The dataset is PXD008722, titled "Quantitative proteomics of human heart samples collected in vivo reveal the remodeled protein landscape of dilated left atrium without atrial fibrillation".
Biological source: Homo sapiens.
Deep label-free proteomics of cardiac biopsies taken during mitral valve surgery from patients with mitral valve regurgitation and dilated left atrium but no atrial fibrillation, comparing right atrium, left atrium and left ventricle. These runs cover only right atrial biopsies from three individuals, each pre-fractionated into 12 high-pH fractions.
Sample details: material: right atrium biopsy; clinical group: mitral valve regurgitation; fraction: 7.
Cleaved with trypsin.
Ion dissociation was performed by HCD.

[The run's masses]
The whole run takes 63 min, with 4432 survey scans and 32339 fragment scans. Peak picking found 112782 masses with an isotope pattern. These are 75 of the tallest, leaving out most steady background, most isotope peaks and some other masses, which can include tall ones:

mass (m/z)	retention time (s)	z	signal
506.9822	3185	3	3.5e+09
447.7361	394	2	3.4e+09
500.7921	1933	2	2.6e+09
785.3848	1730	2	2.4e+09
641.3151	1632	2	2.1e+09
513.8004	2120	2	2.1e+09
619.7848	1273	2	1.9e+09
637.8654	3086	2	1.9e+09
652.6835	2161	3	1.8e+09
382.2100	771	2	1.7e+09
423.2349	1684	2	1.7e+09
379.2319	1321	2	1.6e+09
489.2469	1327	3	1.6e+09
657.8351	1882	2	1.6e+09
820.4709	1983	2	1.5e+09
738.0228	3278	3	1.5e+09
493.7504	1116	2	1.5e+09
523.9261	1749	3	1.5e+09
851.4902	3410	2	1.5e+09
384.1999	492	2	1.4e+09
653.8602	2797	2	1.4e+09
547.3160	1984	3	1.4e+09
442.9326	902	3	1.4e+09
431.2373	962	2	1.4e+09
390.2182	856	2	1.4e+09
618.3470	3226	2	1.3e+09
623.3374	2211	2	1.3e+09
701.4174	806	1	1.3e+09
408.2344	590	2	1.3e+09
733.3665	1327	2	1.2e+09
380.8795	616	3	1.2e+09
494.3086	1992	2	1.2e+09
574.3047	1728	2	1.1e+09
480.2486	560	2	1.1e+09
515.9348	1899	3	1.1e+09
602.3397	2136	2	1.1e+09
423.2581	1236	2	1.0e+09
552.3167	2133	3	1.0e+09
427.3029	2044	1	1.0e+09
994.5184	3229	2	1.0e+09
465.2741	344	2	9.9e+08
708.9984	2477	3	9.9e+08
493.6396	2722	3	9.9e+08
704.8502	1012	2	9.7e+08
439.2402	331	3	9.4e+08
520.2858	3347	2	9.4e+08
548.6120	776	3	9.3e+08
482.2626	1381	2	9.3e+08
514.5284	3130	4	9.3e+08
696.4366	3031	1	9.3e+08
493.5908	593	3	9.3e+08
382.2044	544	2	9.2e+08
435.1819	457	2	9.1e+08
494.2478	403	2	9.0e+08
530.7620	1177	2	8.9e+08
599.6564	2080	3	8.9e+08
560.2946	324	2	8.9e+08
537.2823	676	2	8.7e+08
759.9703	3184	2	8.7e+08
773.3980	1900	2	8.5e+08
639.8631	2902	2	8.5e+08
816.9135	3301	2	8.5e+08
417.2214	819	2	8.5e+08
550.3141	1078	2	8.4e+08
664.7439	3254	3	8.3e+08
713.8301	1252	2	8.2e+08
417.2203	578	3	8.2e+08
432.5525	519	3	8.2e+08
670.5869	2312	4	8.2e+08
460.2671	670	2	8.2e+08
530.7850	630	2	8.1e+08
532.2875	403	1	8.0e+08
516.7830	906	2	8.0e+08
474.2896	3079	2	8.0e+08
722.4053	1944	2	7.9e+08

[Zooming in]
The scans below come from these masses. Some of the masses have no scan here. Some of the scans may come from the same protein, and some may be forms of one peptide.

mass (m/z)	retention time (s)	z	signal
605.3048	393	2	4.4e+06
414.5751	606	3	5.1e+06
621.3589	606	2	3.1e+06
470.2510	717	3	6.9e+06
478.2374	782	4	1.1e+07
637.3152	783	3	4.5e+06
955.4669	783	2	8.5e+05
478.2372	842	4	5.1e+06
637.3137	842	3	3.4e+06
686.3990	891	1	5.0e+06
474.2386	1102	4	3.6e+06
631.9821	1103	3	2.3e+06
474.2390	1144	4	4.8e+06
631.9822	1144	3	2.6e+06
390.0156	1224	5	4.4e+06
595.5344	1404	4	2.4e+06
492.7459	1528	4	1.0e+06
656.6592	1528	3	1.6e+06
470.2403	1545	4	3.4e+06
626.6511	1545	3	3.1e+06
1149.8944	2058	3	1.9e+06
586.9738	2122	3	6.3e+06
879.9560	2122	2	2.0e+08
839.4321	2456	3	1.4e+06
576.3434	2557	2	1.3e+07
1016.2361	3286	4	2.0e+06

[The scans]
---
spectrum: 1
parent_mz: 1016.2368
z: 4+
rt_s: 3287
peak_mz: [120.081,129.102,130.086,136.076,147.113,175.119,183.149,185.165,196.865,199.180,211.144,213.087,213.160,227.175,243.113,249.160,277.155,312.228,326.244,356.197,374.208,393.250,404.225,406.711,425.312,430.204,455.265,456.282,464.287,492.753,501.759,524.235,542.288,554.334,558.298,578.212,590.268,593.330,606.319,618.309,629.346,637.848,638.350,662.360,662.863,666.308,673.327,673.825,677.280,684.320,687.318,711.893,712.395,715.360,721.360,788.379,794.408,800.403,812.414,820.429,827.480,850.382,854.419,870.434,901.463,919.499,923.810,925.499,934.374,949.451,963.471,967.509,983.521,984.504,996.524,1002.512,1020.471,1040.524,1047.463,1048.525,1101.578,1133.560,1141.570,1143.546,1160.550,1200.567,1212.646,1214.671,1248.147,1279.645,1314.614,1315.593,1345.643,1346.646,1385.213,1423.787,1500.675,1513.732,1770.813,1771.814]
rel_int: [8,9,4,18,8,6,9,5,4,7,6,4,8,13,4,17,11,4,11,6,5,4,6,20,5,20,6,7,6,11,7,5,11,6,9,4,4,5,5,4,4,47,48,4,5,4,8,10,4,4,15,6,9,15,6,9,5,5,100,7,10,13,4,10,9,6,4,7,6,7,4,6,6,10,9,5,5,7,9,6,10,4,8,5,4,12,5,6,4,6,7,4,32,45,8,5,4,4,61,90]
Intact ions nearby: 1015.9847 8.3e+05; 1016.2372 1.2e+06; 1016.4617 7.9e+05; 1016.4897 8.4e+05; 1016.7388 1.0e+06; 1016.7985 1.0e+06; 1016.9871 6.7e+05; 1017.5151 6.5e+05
Assignment: AASKDDSIITVLTGNGDYYSSGNDLTNFTDIPPGGVEEK as its M+1 isotope (very likely)
From: Enoyl-CoA delta isomerase 2 (ECI2, O75521)
Assigned peaks: 812.41 = y8 | 1770.81 = b35-NH3++ | 406.71 = y8++ | 136.08 = immonium Y | 715.36 = y7 | 542.29 = b11-H2O++ | 492.75 = b10-H2O++ | 1101.58 = b11 | 984.50 = b10-H2O | 901.46 = b9 | 788.38 = b8 | 129.10 = y1-H2O | 120.08 = immonium F | 147.11 = y1 | 1141.57 = y11 | 1040.52 = y10 | 925.50 = y9 | 501.76 = b10++ | 1214.67 = b12 | 1002.51 = b10 | 794.41 = y8-H2O | 800.40 = y15-NH3++ | 618.31 = y6 | 130.09 = y1-NH3

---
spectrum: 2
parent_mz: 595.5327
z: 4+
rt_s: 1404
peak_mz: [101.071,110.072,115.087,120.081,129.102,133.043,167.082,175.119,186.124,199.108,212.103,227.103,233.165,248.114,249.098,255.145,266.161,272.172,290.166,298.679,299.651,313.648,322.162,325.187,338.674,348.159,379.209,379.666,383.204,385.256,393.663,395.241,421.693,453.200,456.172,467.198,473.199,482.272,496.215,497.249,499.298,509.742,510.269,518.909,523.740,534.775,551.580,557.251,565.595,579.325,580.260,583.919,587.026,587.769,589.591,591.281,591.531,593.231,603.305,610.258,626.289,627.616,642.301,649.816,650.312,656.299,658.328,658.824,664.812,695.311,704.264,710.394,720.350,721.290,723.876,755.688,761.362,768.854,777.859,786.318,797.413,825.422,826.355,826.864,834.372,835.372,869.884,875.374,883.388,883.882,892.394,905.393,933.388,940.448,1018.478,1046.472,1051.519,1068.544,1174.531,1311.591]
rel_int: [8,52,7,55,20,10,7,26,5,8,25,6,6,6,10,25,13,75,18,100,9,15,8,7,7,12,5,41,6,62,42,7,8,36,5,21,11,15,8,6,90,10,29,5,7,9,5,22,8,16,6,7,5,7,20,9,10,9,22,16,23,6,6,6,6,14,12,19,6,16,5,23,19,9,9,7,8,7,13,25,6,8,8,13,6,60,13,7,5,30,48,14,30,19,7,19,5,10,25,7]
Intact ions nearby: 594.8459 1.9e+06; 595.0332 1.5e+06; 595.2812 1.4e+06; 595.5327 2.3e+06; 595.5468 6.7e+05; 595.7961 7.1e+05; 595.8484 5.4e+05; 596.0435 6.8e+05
Assignment: unassigned

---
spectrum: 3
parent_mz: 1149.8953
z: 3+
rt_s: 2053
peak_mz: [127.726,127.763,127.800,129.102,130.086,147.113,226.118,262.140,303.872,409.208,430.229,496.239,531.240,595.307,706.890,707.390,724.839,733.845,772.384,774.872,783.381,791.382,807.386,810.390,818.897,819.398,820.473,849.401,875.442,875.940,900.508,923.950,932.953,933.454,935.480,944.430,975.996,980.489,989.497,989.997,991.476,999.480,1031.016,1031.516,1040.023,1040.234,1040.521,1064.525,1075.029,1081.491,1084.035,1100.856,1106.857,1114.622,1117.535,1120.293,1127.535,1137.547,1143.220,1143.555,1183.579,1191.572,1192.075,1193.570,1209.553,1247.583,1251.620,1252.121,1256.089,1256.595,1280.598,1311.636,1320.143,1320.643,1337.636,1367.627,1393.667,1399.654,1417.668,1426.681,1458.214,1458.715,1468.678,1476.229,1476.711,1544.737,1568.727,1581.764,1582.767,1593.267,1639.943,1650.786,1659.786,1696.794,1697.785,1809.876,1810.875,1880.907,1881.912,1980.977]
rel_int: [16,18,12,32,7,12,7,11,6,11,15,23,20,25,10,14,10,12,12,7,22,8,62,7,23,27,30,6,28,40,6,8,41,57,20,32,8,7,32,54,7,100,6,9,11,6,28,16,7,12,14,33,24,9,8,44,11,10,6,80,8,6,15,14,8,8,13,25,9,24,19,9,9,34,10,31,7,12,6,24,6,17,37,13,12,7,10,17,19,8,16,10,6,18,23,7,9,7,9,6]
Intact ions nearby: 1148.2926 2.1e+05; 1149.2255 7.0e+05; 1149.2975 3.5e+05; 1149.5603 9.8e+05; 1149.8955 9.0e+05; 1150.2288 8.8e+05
Assignment: KTEGDLQGDHQKEVALDITSSEEKPDVSFDK as its M+2 isotope (near certain)
From: Complex I intermediate-associated protein 30, mitochondrial (NDUFAF1, Q9Y375)
Assigned peaks: 1143.56 = parent-NH3+++ | 807.39 = y7 | 933.45 = b17++ iso1 | 990.00 = b18++ iso1 | 932.95 = b17++ | 875.94 = b16++ iso1 | 1468.68 = y13 | 1320.64 = b24++ iso1 | 944.43 = b9 | 989.50 = b18++ | 129.10 = y1-H2O | 1367.63 = y12 | 875.44 = b16++ | 1040.52 = b19++ iso1 | 819.40 = b15++ iso1 | 595.31 = y5 | 1252.12 = y22++ iso1 | 1256.60 = b23++ iso1 | 1697.79 = y15 iso1 | 496.24 = y4 | 818.90 = b15++ | 783.38 = b14++ | 531.24 = b5 | 935.48 = y8 | 1280.60 = y11 | 1582.77 = y14 iso1 | 1696.79 = y15 | 1581.76 = y14 | 1458.72 = y26++ iso1 | 1064.53 = y9 | 1192.08 = b22++ iso1 | 1193.57 = y10 | 1251.62 = y22++ | 1081.49 = b10 | 147.11 = y1 | 772.38 = b7 | 733.85 = b13++ | 262.14 = y2 | 409.21 = y3 | 1040.02 = b19++ | 1650.79 = y30-NH3++ | 724.84 = b13-H2O++ | 1337.64 = b12 | 1031.52 = b19-NH3++ | 1881.91 = y17 iso1 | 1320.14 = b24++ | 1810.88 = y16 iso1 | 1256.09 = b23++ | 1311.64 = b24-NH3++ | 1209.55 = b11 | 791.38 = y14++ | 923.95 = b17-H2O++ | 1247.58 = b23-NH3++ | 130.09 = y1-NH3 | 1880.91 = y17 | 774.87 = b14-NH3++ | 980.49 = b18-H2O++ | 810.39 = b15-NH3++ | 1075.03 = b20-NH3++ | 1809.88 = y16 | 1143.22 = parent-H2O+++ | 1458.21 = y26++ | 1191.57 = b22++ | 1031.02 = b19-H2O++ | 1417.67 = b26-NH3++

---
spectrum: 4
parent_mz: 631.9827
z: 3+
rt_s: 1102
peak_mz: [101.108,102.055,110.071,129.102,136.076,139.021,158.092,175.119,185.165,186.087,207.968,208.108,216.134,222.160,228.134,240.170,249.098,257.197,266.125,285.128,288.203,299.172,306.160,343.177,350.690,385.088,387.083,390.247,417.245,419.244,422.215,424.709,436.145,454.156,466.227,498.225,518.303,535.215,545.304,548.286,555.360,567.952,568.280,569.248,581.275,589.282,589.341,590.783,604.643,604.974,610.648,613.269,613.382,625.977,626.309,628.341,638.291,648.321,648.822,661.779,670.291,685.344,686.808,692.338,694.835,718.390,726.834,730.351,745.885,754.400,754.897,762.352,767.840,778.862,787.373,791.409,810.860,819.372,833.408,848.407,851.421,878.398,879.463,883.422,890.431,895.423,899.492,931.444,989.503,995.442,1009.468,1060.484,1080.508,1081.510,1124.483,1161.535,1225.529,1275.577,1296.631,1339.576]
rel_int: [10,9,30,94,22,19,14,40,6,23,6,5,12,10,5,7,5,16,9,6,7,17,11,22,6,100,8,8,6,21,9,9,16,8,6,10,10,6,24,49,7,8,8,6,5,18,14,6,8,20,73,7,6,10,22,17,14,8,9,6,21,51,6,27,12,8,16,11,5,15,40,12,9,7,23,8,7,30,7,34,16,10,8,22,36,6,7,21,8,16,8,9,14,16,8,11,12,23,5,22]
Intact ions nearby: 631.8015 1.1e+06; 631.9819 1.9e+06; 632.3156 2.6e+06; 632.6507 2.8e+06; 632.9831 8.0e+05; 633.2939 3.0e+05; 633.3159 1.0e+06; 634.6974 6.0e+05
Assignment: KKNAINTEM(+15.99)YHEIMR (near certain)
From: Enoyl-CoA delta isomerase 2 (ECI2, O75521)
Assigned peaks: 129.10 = b2++ | 610.65 = parent-CH4SO+++ | 685.34 = y5 | 548.29 = y4 | 175.12 = y1 | 848.41 = y6 | 110.07 = immonium H | 819.37 = y13++ | 186.09 = internal-NA | 1275.58 = y10-CH4SO | 787.37 = y13-CH4SO++ | 136.08 = immonium Y | 343.18 = y5++ | 883.42 = y14++ | 626.31 = parent-NH3+++ | 1339.58 = y10 | 670.29 = y10++ | 931.44 = y7-CH4SO | 419.24 = y3 | 589.28 = y14+++ | 299.17 = internal-NAI | 851.42 = y14-CH4SO++ | 257.20 = b2 | 995.44 = y7 | 726.83 = y11++ | 158.09 = y1-NH3 | 638.29 = y10-CH4SO++ | 762.35 = y12++ | 1225.53 = y9 | 694.84 = y11-CH4SO++ | 730.35 = y12-CH4SO++ | 306.16 = y2 | 1161.54 = y9-CH4SO | 625.98 = parent-H2O+++ | 101.11 = a1 | 498.23 = y7++ | 424.71 = y6++ | 102.06 = immonium E | 1060.48 = y8-CH4SO | 1124.48 = y8 | 613.27 = y9++ | 899.49 = b8 | 240.17 = b2-NH3 | 810.86 = y13-NH3++ | 555.36 = b5 | 661.78 = y10-NH3++ | 466.23 = y7-CH4SO++ | 228.13 = internal-IN | 581.28 = y9-CH4SO++

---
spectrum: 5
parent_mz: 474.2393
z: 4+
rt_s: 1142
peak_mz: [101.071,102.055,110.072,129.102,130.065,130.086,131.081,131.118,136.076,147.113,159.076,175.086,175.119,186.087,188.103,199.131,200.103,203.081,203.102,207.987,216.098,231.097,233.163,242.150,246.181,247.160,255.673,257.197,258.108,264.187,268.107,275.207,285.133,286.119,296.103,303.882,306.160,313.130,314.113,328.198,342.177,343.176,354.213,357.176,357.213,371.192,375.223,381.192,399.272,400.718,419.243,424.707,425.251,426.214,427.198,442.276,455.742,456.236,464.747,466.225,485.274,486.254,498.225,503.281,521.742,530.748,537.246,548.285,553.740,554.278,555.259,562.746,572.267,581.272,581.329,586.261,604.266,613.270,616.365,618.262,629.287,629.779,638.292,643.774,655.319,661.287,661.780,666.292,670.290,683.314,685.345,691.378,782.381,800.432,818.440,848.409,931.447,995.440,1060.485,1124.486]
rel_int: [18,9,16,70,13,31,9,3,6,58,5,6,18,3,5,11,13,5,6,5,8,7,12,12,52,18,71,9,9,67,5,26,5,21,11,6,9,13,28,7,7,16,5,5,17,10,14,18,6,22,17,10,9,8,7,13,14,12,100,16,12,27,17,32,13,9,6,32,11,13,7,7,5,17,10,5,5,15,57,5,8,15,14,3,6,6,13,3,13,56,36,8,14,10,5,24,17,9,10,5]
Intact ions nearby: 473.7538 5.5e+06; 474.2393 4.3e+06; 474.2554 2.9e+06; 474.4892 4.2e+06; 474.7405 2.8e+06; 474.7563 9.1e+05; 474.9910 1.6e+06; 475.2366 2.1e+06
The same neutral mass as scan 4, at another charge. The peaks in common include that scan's y5++, y6, y6++, y7, y7++, y8, y9++ and y10++.
Assignment: KKNAINTEM(+15.99)YHEIMR (near certain)
From: Enoyl-CoA delta isomerase 2 (ECI2, O75521)
Assigned peaks: 129.10 = b2++ | 685.35 = y5 | 548.29 = y4 | 848.41 = y6 | 175.12 = y1 | 581.27 = y9-CH4SO++ | 931.45 = y7-CH4SO | 498.23 = y7++ | 419.24 = y3 | 466.23 = y7-CH4SO++ | 110.07 = immonium H | 343.18 = y5++ | 613.27 = y9++ | 638.29 = y10-CH4SO++ | 442.28 = b4 | 670.29 = y10++ | 661.78 = y10-NH3++ | 553.74 = y8-H2O++ | 424.71 = y6++ | 1060.49 = y8-CH4SO | 102.06 = immonium E | 306.16 = y2 | 257.20 = b2 | 425.25 = b4-NH3 | 530.75 = y8-CH4SO++ | 995.44 = y7 | 562.75 = y8++ | 136.08 = immonium Y | 661.29 = y10-H2O++ | 1124.49 = y8 | 354.21 = b3-NH3 | 604.27 = y9-H2O++

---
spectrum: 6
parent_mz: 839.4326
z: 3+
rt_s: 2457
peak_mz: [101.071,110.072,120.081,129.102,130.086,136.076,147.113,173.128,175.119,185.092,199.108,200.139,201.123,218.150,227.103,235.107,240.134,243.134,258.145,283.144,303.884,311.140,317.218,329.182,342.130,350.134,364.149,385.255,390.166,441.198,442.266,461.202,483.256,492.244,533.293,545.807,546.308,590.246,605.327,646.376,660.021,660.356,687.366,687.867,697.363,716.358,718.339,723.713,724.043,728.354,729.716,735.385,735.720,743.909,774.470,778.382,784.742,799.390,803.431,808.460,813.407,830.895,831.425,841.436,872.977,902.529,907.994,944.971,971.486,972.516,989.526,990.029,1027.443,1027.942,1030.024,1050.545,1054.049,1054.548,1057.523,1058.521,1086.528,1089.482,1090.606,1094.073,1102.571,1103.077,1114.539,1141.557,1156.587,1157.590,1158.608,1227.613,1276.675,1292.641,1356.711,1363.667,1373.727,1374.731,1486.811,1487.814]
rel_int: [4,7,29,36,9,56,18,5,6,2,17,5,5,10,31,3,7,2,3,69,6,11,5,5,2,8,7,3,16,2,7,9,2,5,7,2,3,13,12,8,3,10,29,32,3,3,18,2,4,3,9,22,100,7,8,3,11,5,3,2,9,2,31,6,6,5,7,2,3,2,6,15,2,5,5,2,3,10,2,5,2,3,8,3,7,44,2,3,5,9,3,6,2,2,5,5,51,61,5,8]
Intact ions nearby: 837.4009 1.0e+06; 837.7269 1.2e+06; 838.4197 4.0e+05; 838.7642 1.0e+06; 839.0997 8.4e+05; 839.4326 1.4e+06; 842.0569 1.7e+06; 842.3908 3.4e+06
Assignment: YFPEYAEKIPGESTQKLSEVAK as its M+2 isotope (near certain)
From: Omega-amidase NIT2 (NIT2, Q9NQR4)
Assigned peaks: 735.72 = y20+++ iso1 | 283.14 = a2 | 1374.73 = y13 iso1 | 136.08 = immonium Y | 1373.73 = y13 | 1103.08 = y20++ iso1 | 129.10 = y1-H2O | 687.87 = y13++ iso1 | 120.08 = immonium F | 687.37 = y13++ | 735.39 = y20+++ | 718.34 = internal-PEYAEK | 147.11 = y1 | 390.17 = internal-PEY | 990.03 = y18++ iso1 | 590.25 = internal-PEYAE | 311.14 = b2 | 218.15 = y2 | 1054.55 = y19++ iso1 | 130.09 = y1-NH3 | 461.20 = internal-PEYA | 774.47 = y7 | 1487.81 = y14 iso1 | 646.38 = y6 | 1090.61 = y10 | 743.91 = y14++ | 1102.57 = y20++ | 533.29 = y5 | 442.27 = internal-AEKI | 907.99 = y17++ | 364.15 = internal-EYA | 989.53 = y18++ | 1356.71 = y13-NH3 | 1486.81 = y14 | 317.22 = y3 | 492.24 = internal-YAEK | 201.12 = y2-NH3 | 329.18 = internal-AEK | 902.53 = y8 | 200.14 = y2-H2O | 101.07 = immonium Q | 258.15 = y5-H2O++ | 546.31 = y10++ iso1 | 1141.56 = b9 | 1054.05 = y19++ | 545.81 = y10++ | 1276.68 = y12

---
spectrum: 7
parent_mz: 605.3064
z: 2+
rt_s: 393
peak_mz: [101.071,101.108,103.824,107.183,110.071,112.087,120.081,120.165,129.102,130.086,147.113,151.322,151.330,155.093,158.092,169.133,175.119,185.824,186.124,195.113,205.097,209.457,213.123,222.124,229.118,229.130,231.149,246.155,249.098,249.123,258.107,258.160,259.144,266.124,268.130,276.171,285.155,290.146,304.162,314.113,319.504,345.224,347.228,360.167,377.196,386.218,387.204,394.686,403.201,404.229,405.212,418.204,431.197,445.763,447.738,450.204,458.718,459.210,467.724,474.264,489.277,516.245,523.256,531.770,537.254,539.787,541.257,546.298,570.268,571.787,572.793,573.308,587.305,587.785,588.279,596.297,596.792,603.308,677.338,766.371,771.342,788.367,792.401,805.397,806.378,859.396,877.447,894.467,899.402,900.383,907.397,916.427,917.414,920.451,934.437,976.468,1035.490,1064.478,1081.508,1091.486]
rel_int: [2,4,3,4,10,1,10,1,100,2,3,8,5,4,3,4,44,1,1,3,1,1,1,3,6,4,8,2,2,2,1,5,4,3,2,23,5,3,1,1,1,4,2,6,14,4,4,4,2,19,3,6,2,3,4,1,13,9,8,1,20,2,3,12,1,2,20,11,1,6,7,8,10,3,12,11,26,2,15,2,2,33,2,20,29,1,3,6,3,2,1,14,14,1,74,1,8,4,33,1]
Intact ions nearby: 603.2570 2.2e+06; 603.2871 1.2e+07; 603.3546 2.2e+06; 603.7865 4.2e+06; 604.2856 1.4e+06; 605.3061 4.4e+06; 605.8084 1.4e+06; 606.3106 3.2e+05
Assignment: KFEQMKQDR (near certain)
From: Polyadenylate-binding protein 1 (PABPC1, P11940)
Assigned peaks: 934.44 = y7 | 175.12 = y1 | 788.37 = y6-NH3 | 1081.51 = y8 | 596.79 = parent-NH3++ | 276.17 = b2 | 805.40 = y6 | 541.26 = y8++ | 677.34 = y5 | 916.43 = y7-H2O | 917.41 = y7-NH3 | 458.72 = y7-H2O++ | 596.30 = parent-H2O++ | 546.30 = y4 | 120.08 = immonium F | 459.21 = y7-NH3++ | 467.72 = y7++ | 1035.49 = b8 | 418.20 = y3 | 258.16 = b2-H2O | 394.69 = y6-NH3++ | 259.14 = b2-NH3 | 1064.48 = y8-NH3 | 387.20 = b3-H2O | 101.11 = a1 | 158.09 = y1-NH3 | 405.21 = b3 | 290.15 = y2 | 516.25 = b4-NH3 | 792.40 = b6 | 101.07 = immonium Q | 403.20 = y6++ | 112.09 = immonium R-NH3 | 258.11 = internal-EQ

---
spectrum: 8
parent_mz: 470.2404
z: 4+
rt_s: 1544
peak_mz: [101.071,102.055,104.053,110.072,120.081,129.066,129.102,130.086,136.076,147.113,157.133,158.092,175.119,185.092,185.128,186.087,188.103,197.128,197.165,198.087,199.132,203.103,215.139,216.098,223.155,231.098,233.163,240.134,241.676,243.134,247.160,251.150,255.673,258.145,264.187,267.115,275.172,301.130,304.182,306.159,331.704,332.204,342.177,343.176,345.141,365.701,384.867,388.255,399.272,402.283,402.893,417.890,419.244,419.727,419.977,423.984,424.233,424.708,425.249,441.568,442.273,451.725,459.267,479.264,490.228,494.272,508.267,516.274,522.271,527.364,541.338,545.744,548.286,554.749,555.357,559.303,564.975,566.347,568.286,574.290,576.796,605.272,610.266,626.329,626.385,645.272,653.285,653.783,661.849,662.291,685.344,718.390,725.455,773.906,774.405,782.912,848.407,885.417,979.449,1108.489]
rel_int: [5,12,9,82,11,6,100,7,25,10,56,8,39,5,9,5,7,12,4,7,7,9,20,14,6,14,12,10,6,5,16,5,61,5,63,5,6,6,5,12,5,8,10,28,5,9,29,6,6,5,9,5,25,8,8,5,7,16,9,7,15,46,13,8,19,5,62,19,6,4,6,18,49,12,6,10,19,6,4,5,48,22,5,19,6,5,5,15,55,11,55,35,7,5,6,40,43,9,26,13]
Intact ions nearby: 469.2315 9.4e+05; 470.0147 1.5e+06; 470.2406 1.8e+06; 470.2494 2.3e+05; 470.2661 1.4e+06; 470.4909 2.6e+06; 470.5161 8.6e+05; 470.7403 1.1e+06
Compared with scan 4, the neutral mass is about 15.99 Da lighter. Recurring here: scan 4's y1, y2, y3, y4, y5, y5++, y6 and y6++. Moved by the same mass, divided by the ion's charge: that scan's y7 to 979.45, y7++ to 490.23, y8 to 1108.49, y9++ to 605.27, y10++ to 662.29.
Assignment: KKNAINTEMYHEIMR (near certain)
From: Enoyl-CoA delta isomerase 2 (ECI2, O75521)
Assigned peaks: 129.10 = b2++ | 110.07 = immonium H | 685.34 = y5 | 548.29 = y4 | 848.41 = y6 | 175.12 = y1 | 343.18 = y5++ | 979.45 = y7 | 419.24 = y3 | 136.08 = immonium Y | 605.27 = y9++ | 490.23 = y7++ | 545.74 = y8-H2O++ | 424.71 = y6++ | 653.78 = y10-NH3++ | 442.27 = b4 | 1108.49 = y8 | 102.06 = immonium E | 554.75 = y8++ | 306.16 = y2 | 662.29 = y10++ | 425.25 = b4-NH3 | 104.05 = immonium M | 158.09 = y1-NH3 | 555.36 = b5 | 653.29 = y10-H2O++ | 345.14 = internal-NTE | 527.36 = a5

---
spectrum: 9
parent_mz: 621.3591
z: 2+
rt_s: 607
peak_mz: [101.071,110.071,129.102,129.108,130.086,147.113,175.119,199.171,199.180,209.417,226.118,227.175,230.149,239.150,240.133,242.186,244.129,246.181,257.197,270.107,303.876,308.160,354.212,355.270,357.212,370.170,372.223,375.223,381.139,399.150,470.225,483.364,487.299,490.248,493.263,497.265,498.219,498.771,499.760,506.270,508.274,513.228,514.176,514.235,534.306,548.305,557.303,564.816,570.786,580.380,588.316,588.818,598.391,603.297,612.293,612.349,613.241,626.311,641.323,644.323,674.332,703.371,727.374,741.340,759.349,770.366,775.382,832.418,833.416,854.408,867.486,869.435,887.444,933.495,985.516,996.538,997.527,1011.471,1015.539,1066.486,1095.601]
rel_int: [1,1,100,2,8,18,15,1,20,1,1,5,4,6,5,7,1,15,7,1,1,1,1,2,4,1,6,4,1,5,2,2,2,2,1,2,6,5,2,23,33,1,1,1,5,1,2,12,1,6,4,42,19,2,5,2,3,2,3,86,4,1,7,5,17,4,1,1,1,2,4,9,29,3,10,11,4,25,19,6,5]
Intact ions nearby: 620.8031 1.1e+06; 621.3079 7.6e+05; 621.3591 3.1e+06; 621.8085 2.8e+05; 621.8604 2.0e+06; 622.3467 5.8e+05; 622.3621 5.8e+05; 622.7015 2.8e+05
Assignment: LLKKDPGN(+0.98)EVK (near certain)
From: Enoyl-CoA delta isomerase 2 (ECI2, O75521)
Assigned peaks: 129.10 = y1-H2O | 644.32 = y6 | 508.27 = y9++ | 887.44 = y8 | 199.18 = a2 | 598.39 = b5 | 1015.54 = y9 | 147.11 = y1 | 759.35 = y7 | 246.18 = y2 | 564.82 = y10++ | 996.54 = b9 | 869.44 = y8-H2O | 130.09 = y1-NH3 | 257.20 = internal-KK | 242.19 = internal-LK | 372.22 = internal-KKD | 498.22 = internal-PGN(+0.98)EV | 580.38 = b5-H2O | 227.18 = b2 | 498.77 = b9++ | 399.15 = internal-PGN(+0.98)E | 1095.60 = b10 | 741.34 = y7-H2O | 375.22 = y3 | 997.53 = y9-H2O | 867.49 = b8 | 357.21 = y3-H2O | 355.27 = b3 | 612.35 = parent-H2O++ | 490.25 = y4 | 626.31 = y6-H2O | 499.76 = y9-NH3++ | 483.36 = b4 | 548.31 = b10++ | 270.11 = internal-DPG | 244.13 = internal-KD

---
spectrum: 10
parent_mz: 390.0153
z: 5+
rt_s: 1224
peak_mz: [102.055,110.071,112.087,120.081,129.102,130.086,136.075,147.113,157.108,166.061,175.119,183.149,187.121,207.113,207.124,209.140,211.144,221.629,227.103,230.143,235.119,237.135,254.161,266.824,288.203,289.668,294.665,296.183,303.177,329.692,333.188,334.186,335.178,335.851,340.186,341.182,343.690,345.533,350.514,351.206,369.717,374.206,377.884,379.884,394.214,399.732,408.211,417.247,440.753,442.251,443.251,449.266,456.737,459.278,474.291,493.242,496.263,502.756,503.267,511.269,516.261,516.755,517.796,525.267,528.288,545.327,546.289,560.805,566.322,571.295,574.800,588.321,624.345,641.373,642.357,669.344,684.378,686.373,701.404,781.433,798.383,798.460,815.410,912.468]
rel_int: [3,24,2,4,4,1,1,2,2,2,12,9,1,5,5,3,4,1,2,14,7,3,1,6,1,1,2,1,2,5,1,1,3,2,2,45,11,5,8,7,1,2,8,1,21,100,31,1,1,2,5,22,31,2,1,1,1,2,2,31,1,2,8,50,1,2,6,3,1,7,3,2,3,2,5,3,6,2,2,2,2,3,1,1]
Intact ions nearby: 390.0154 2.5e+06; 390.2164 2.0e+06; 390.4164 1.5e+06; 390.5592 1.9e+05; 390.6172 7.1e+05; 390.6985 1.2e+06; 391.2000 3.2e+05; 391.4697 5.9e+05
Assignment: no peptide assigned

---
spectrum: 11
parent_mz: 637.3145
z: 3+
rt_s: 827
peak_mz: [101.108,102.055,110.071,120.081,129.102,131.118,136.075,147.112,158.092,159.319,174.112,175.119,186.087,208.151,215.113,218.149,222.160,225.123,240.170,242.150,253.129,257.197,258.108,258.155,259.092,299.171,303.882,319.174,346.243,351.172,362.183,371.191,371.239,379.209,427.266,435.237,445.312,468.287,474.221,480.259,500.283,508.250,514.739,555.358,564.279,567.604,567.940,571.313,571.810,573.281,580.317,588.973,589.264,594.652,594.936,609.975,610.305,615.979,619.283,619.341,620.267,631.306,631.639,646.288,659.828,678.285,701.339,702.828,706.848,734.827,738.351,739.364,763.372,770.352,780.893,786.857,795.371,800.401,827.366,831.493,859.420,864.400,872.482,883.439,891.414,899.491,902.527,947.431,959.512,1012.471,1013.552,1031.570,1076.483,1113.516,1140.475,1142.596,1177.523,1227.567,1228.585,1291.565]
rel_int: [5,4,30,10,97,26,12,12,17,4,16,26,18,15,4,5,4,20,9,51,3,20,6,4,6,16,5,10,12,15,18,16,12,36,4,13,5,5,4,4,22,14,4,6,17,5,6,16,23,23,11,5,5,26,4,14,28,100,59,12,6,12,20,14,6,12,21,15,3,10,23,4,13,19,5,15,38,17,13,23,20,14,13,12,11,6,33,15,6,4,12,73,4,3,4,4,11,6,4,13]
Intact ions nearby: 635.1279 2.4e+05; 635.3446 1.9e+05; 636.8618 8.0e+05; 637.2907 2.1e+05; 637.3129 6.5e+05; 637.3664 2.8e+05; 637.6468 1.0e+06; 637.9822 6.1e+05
Compared with scan 5, the neutral mass is about 15.99 Da heavier. Shared peaks include scan 5's b2, b2++ and y1. Moved by the same mass, divided by the ion's charge: that scan's y3 to 435.24, y4 to 564.28, y5 to 701.34, y5++ to 351.17, y6 to 864.40.
Assignment: KKNAINTEM(+15.99)YHEIM(+15.99)R (near certain)
From: Enoyl-CoA delta isomerase 2 (ECI2, O75521)
Assigned peaks: 615.98 = parent-CH4SO+++ | 129.10 = b2++ | 795.37 = y13-CH4SO++ | 110.07 = immonium H | 175.12 = y1 | 738.35 = b12++ | 500.28 = y4-CH4SO | 701.34 = y5 | 257.20 = b2 | 859.42 = y14-CH4SO++ | 631.64 = parent-NH3+++ | 770.35 = y12++ | 800.40 = y6-CH4SO | 564.28 = y4 | 158.09 = y1-NH3 | 299.17 = internal-NAI | 702.83 = y11-CH4SO++ | 947.43 = y7-CH4SO | 351.17 = y5++ | 864.40 = y6 | 646.29 = y10-CH4SO++ | 1291.57 = y10-CH4SO | 827.37 = y13++ | 435.24 = y3 | 371.24 = b3 | 678.29 = y10++ | 631.31 = parent-H2O+++ | 136.08 = immonium Y | 891.41 = y14++ | 1177.52 = y9-CH4SO | 734.83 = y11++ | 319.17 = y5-CH4SO++ | 240.17 = b2-NH3 | 555.36 = b5 | 899.49 = b8 | 101.11 = a1 | 1076.48 = y8-CH4SO | 427.27 = internal-KNAI | 258.16 = y2-CH4SO | 102.06 = immonium E | 1140.48 = y8

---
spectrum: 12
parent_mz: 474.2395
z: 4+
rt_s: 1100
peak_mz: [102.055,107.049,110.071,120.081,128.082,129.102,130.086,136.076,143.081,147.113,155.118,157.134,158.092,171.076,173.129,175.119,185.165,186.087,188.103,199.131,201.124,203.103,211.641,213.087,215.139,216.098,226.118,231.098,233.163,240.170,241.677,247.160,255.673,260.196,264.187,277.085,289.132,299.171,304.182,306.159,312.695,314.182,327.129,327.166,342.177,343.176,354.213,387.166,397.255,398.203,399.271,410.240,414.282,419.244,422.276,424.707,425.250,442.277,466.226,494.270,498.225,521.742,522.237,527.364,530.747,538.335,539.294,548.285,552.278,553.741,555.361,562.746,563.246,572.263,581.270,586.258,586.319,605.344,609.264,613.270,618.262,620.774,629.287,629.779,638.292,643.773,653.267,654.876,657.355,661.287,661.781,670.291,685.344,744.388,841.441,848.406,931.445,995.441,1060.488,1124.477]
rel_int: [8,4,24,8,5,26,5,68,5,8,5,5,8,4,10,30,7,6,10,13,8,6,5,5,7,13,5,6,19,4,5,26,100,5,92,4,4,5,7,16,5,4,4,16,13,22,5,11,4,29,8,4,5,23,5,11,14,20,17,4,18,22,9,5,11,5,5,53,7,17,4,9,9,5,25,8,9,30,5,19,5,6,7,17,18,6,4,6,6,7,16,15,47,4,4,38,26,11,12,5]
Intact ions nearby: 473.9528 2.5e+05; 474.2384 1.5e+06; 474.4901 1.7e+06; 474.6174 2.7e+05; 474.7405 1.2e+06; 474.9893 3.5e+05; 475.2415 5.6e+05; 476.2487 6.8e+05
The same precursor as scan 5. Shared peaks include scan 5's y6, y6++, y7, y7++, y8, y8++, y9++ and y10++.
Assignment: KKNAINTEM(+15.99)YHEIMR (near certain)
From: Enoyl-CoA delta isomerase 2 (ECI2, O75521)
Assigned peaks: 136.08 = immonium Y | 548.29 = y4 | 685.34 = y5 | 848.41 = y6 | 175.12 = y1 | 931.45 = y7-CH4SO | 129.10 = b2++ | 581.27 = y9-CH4SO++ | 110.07 = immonium H | 419.24 = y3 | 343.18 = y5++ | 442.28 = b4 | 613.27 = y9++ | 498.23 = y7++ | 638.29 = y10-CH4SO++ | 466.23 = y7-CH4SO++ | 553.74 = y8-H2O++ | 661.78 = y10-NH3++ | 306.16 = y2 | 670.29 = y10++ | 425.25 = b4-NH3 | 1060.49 = y8-CH4SO | 995.44 = y7 | 530.75 = y8-CH4SO++ | 424.71 = y6++ | 563.25 = y8++ iso1 | 562.75 = y8++ | 102.06 = immonium E | 158.09 = y1-NH3 | 661.29 = y10-H2O++ | 354.21 = b3-NH3 | 1124.48 = y8 | 538.34 = b5-NH3 | 527.36 = a5 | 414.28 = a4 | 299.17 = internal-NAI | 555.36 = b5 | 289.13 = y2-NH3 | 240.17 = b2-NH3 | 314.18 = internal-KNA

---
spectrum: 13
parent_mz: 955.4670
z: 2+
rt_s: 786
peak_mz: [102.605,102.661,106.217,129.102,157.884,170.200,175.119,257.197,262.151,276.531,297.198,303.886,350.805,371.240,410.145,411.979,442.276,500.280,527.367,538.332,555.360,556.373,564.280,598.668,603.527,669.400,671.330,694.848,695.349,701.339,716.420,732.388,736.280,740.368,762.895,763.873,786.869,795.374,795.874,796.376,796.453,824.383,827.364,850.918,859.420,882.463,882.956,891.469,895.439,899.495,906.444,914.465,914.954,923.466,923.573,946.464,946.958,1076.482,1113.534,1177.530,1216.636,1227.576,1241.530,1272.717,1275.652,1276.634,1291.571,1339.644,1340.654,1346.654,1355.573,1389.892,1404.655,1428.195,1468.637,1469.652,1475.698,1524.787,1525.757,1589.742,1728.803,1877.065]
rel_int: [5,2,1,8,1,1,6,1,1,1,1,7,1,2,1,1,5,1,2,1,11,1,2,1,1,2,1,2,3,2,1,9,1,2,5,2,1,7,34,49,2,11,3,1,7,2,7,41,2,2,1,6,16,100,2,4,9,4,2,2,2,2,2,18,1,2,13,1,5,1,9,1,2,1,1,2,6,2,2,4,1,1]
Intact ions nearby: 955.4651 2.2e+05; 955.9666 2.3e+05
The same neutral mass as scan 11, in a different charge state. Shared peaks include that scan's b2, b3, b5, b8, y1, y4, y5 and y13++.
Assignment: KKNAINTEM(+15.99)YHEIM(+15.99)R (near certain)
From: Enoyl-CoA delta isomerase 2 (ECI2, O75521)
Assigned peaks: 923.47 = parent-CH4SO++ | 1291.57 = y10-CH4SO | 555.36 = b5 | 946.96 = parent-NH3++ | 1355.57 = y10 | 795.37 = y13-CH4SO++ | 1475.70 = b12 | 175.12 = y1 | 442.28 = b4 | 1589.74 = y13-CH4SO | 1076.48 = y8-CH4SO | 946.46 = parent-H2O++ | 827.36 = y13++ | 1177.53 = y9-CH4SO | 1241.53 = y9 | 701.34 = y5 | 882.46 = b8-NH3 | 1524.79 = b13-CH4SO | 371.24 = b3 | 669.40 = b6 | 527.37 = a5 | 564.28 = y4 | 899.50 = b8 | 1404.66 = y11-CH4SO | 257.20 = b2 | 500.28 = y4-CH4SO | 1346.65 = b11 | 538.33 = b5-NH3

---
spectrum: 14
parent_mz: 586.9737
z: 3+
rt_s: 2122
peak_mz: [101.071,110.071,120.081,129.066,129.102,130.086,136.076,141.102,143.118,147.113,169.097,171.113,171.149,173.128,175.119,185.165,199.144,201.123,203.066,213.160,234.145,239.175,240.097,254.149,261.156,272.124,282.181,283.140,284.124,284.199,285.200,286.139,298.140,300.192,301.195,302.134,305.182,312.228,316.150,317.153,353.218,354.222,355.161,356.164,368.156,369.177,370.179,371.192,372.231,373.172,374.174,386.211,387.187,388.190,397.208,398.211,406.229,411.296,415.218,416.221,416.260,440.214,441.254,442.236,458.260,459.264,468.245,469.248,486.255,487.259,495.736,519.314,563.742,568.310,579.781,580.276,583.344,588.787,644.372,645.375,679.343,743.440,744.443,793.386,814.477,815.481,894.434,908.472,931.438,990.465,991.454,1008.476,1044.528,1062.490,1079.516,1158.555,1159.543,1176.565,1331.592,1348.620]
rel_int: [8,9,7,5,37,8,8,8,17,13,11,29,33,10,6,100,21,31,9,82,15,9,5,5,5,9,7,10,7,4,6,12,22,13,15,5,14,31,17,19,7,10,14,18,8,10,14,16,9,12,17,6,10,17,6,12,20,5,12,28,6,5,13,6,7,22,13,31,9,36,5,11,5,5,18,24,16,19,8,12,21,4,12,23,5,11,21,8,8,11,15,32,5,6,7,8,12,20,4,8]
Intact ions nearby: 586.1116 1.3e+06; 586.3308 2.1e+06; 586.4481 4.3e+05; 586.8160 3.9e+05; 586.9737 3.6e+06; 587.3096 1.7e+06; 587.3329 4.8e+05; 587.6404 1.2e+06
Assignment: VIVVGN(+0.98)PANTNC(+57.02)LTASK (very likely)
From: Malate dehydrogenase, cytoplasmic (MDH1, P40925)
Assigned peaks: 185.17 = a2 | 213.16 = b2 | 129.10 = y1-H2O | 171.15 = internal-VV-CO | 1008.48 = y9 | 312.23 = b3 | 580.28 = y11-NH3++ | 793.39 = y7 | 199.14 = internal-VV | 679.34 = y6 | 894.43 = y8 | 406.23 = y4 | 1176.57 = y11 | 588.79 = y11++ | 579.78 = y11-H2O++ | 388.19 = y7-H2O++ | 371.19 = internal-VVGN(+0.98) | 583.34 = b6 | 234.15 = y2 | 991.45 = y9-NH3 | 305.18 = y3 | 147.11 = y1 | 1159.54 = y11-NH3 | 169.10 = internal-PA | 990.47 = y9-H2O | 519.31 = y5 | 283.14 = internal-PAN | 369.18 = internal-VGN(+0.98)P | 272.12 = internal-VGN(+0.98) | 1348.62 = y13 | 141.10 = internal-PA-CO | 1158.56 = y11-H2O | 130.09 = y1-NH3 | 1079.52 = y10 | 284.12 = internal-N(+0.98)PA | 1062.49 = y10-NH3 | 411.30 = b4 | 495.74 = y9-H2O++ | 1331.59 = y13-NH3

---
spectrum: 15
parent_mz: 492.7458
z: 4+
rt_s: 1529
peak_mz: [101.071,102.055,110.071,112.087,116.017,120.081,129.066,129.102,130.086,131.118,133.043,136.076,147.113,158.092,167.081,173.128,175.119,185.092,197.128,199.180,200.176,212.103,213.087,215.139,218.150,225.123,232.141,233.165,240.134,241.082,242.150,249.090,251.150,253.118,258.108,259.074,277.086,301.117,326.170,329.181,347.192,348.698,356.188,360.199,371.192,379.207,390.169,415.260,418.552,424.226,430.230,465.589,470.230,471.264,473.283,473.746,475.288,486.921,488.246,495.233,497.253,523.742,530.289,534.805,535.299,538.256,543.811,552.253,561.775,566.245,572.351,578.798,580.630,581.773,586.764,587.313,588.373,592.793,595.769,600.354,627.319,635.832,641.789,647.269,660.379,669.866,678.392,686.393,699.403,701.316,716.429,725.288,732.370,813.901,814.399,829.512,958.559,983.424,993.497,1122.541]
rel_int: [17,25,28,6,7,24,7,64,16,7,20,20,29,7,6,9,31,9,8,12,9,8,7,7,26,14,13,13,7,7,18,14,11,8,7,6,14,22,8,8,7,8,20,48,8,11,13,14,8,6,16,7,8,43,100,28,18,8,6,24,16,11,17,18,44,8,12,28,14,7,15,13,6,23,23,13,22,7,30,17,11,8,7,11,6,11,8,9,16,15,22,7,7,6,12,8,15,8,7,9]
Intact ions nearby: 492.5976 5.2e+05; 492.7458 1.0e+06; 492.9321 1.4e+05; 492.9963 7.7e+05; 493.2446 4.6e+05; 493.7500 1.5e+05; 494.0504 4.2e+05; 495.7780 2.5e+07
Assignment: EKLHAVN(+0.98)AEEC(+57.02)NVLQGR (very likely)
From: Enoyl-CoA delta isomerase 2 (ECI2, O75521)
Assigned peaks: 473.28 = y4 | 360.20 = y3 | 175.12 = y1 | 110.07 = immonium H | 102.06 = a1 | 133.04 = immonium C(cam) | 101.07 = immonium Q | 497.25 = b9++ | 572.35 = y5 | 561.78 = b10++ | 232.14 = y2 | 686.39 = y6 | 1122.54 = b10 | 678.39 = b6 | 240.13 = b2-H2O | 158.09 = y1-NH3 | 993.50 = b9 | 641.79 = b11++ | 660.38 = b6-H2O | 112.09 = immonium R-NH3

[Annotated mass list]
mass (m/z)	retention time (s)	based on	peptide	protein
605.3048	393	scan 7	KFEQMKQDR	PABPC1
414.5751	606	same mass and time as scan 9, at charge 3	LLKKDPGN(+0.98)EVK	ECI2
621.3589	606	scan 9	LLKKDPGN(+0.98)EVK	ECI2
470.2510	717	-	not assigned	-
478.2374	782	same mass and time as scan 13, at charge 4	KKNAINTEM(+15.99)YHEIM(+15.99)R	ECI2
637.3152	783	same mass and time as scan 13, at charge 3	KKNAINTEM(+15.99)YHEIM(+15.99)R	ECI2
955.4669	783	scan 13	KKNAINTEM(+15.99)YHEIM(+15.99)R	ECI2
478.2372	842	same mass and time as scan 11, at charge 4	KKNAINTEM(+15.99)YHEIM(+15.99)R	ECI2
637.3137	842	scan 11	KKNAINTEM(+15.99)YHEIM(+15.99)R	ECI2
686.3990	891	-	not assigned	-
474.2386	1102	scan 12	KKNAINTEM(+15.99)YHEIMR	ECI2
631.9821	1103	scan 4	KKNAINTEM(+15.99)YHEIMR	ECI2
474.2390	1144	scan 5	KKNAINTEM(+15.99)YHEIMR	ECI2
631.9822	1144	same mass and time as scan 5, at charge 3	KKNAINTEM(+15.99)YHEIMR	ECI2
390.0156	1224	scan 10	not assigned	-
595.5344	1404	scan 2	not assigned	-
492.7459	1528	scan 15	EKLHAVN(+0.98)AEEC(+57.02)NVLQGR	ECI2
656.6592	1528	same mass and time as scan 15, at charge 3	EKLHAVN(+0.98)AEEC(+57.02)NVLQGR	ECI2
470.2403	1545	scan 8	KKNAINTEMYHEIMR	ECI2
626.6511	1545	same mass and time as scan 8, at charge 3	KKNAINTEMYHEIMR	ECI2
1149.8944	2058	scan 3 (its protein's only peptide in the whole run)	KTEGDLQGDHQKEVALDITSSEEKPDVSFDK as its M+2 isotope	NDUFAF1 (rests on one peptide)
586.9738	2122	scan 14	VIVVGN(+0.98)PANTNC(+57.02)LTASK	MDH1
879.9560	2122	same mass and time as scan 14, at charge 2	VIVVGN(+0.98)PANTNC(+57.02)LTASK	MDH1
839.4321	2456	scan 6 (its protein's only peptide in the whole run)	YFPEYAEKIPGESTQKLSEVAK as its M+2 isotope	NIT2 (rests on one peptide)
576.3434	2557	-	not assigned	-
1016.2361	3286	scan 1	AASKDDSIITVLTGNGDYYSSGNDLTNFTDIPPGGVEEK as its M+1 isotope	ECI2

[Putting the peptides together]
- Scans 1, 4, 5, 8, 9, 11, 12, 13 and 15: 4 peptides of Enoyl-CoA delta isomerase 2 (ECI2, O75521). These scans cover residues 52-62, 160-174, 178-216 and 358-374 of its 394 residues.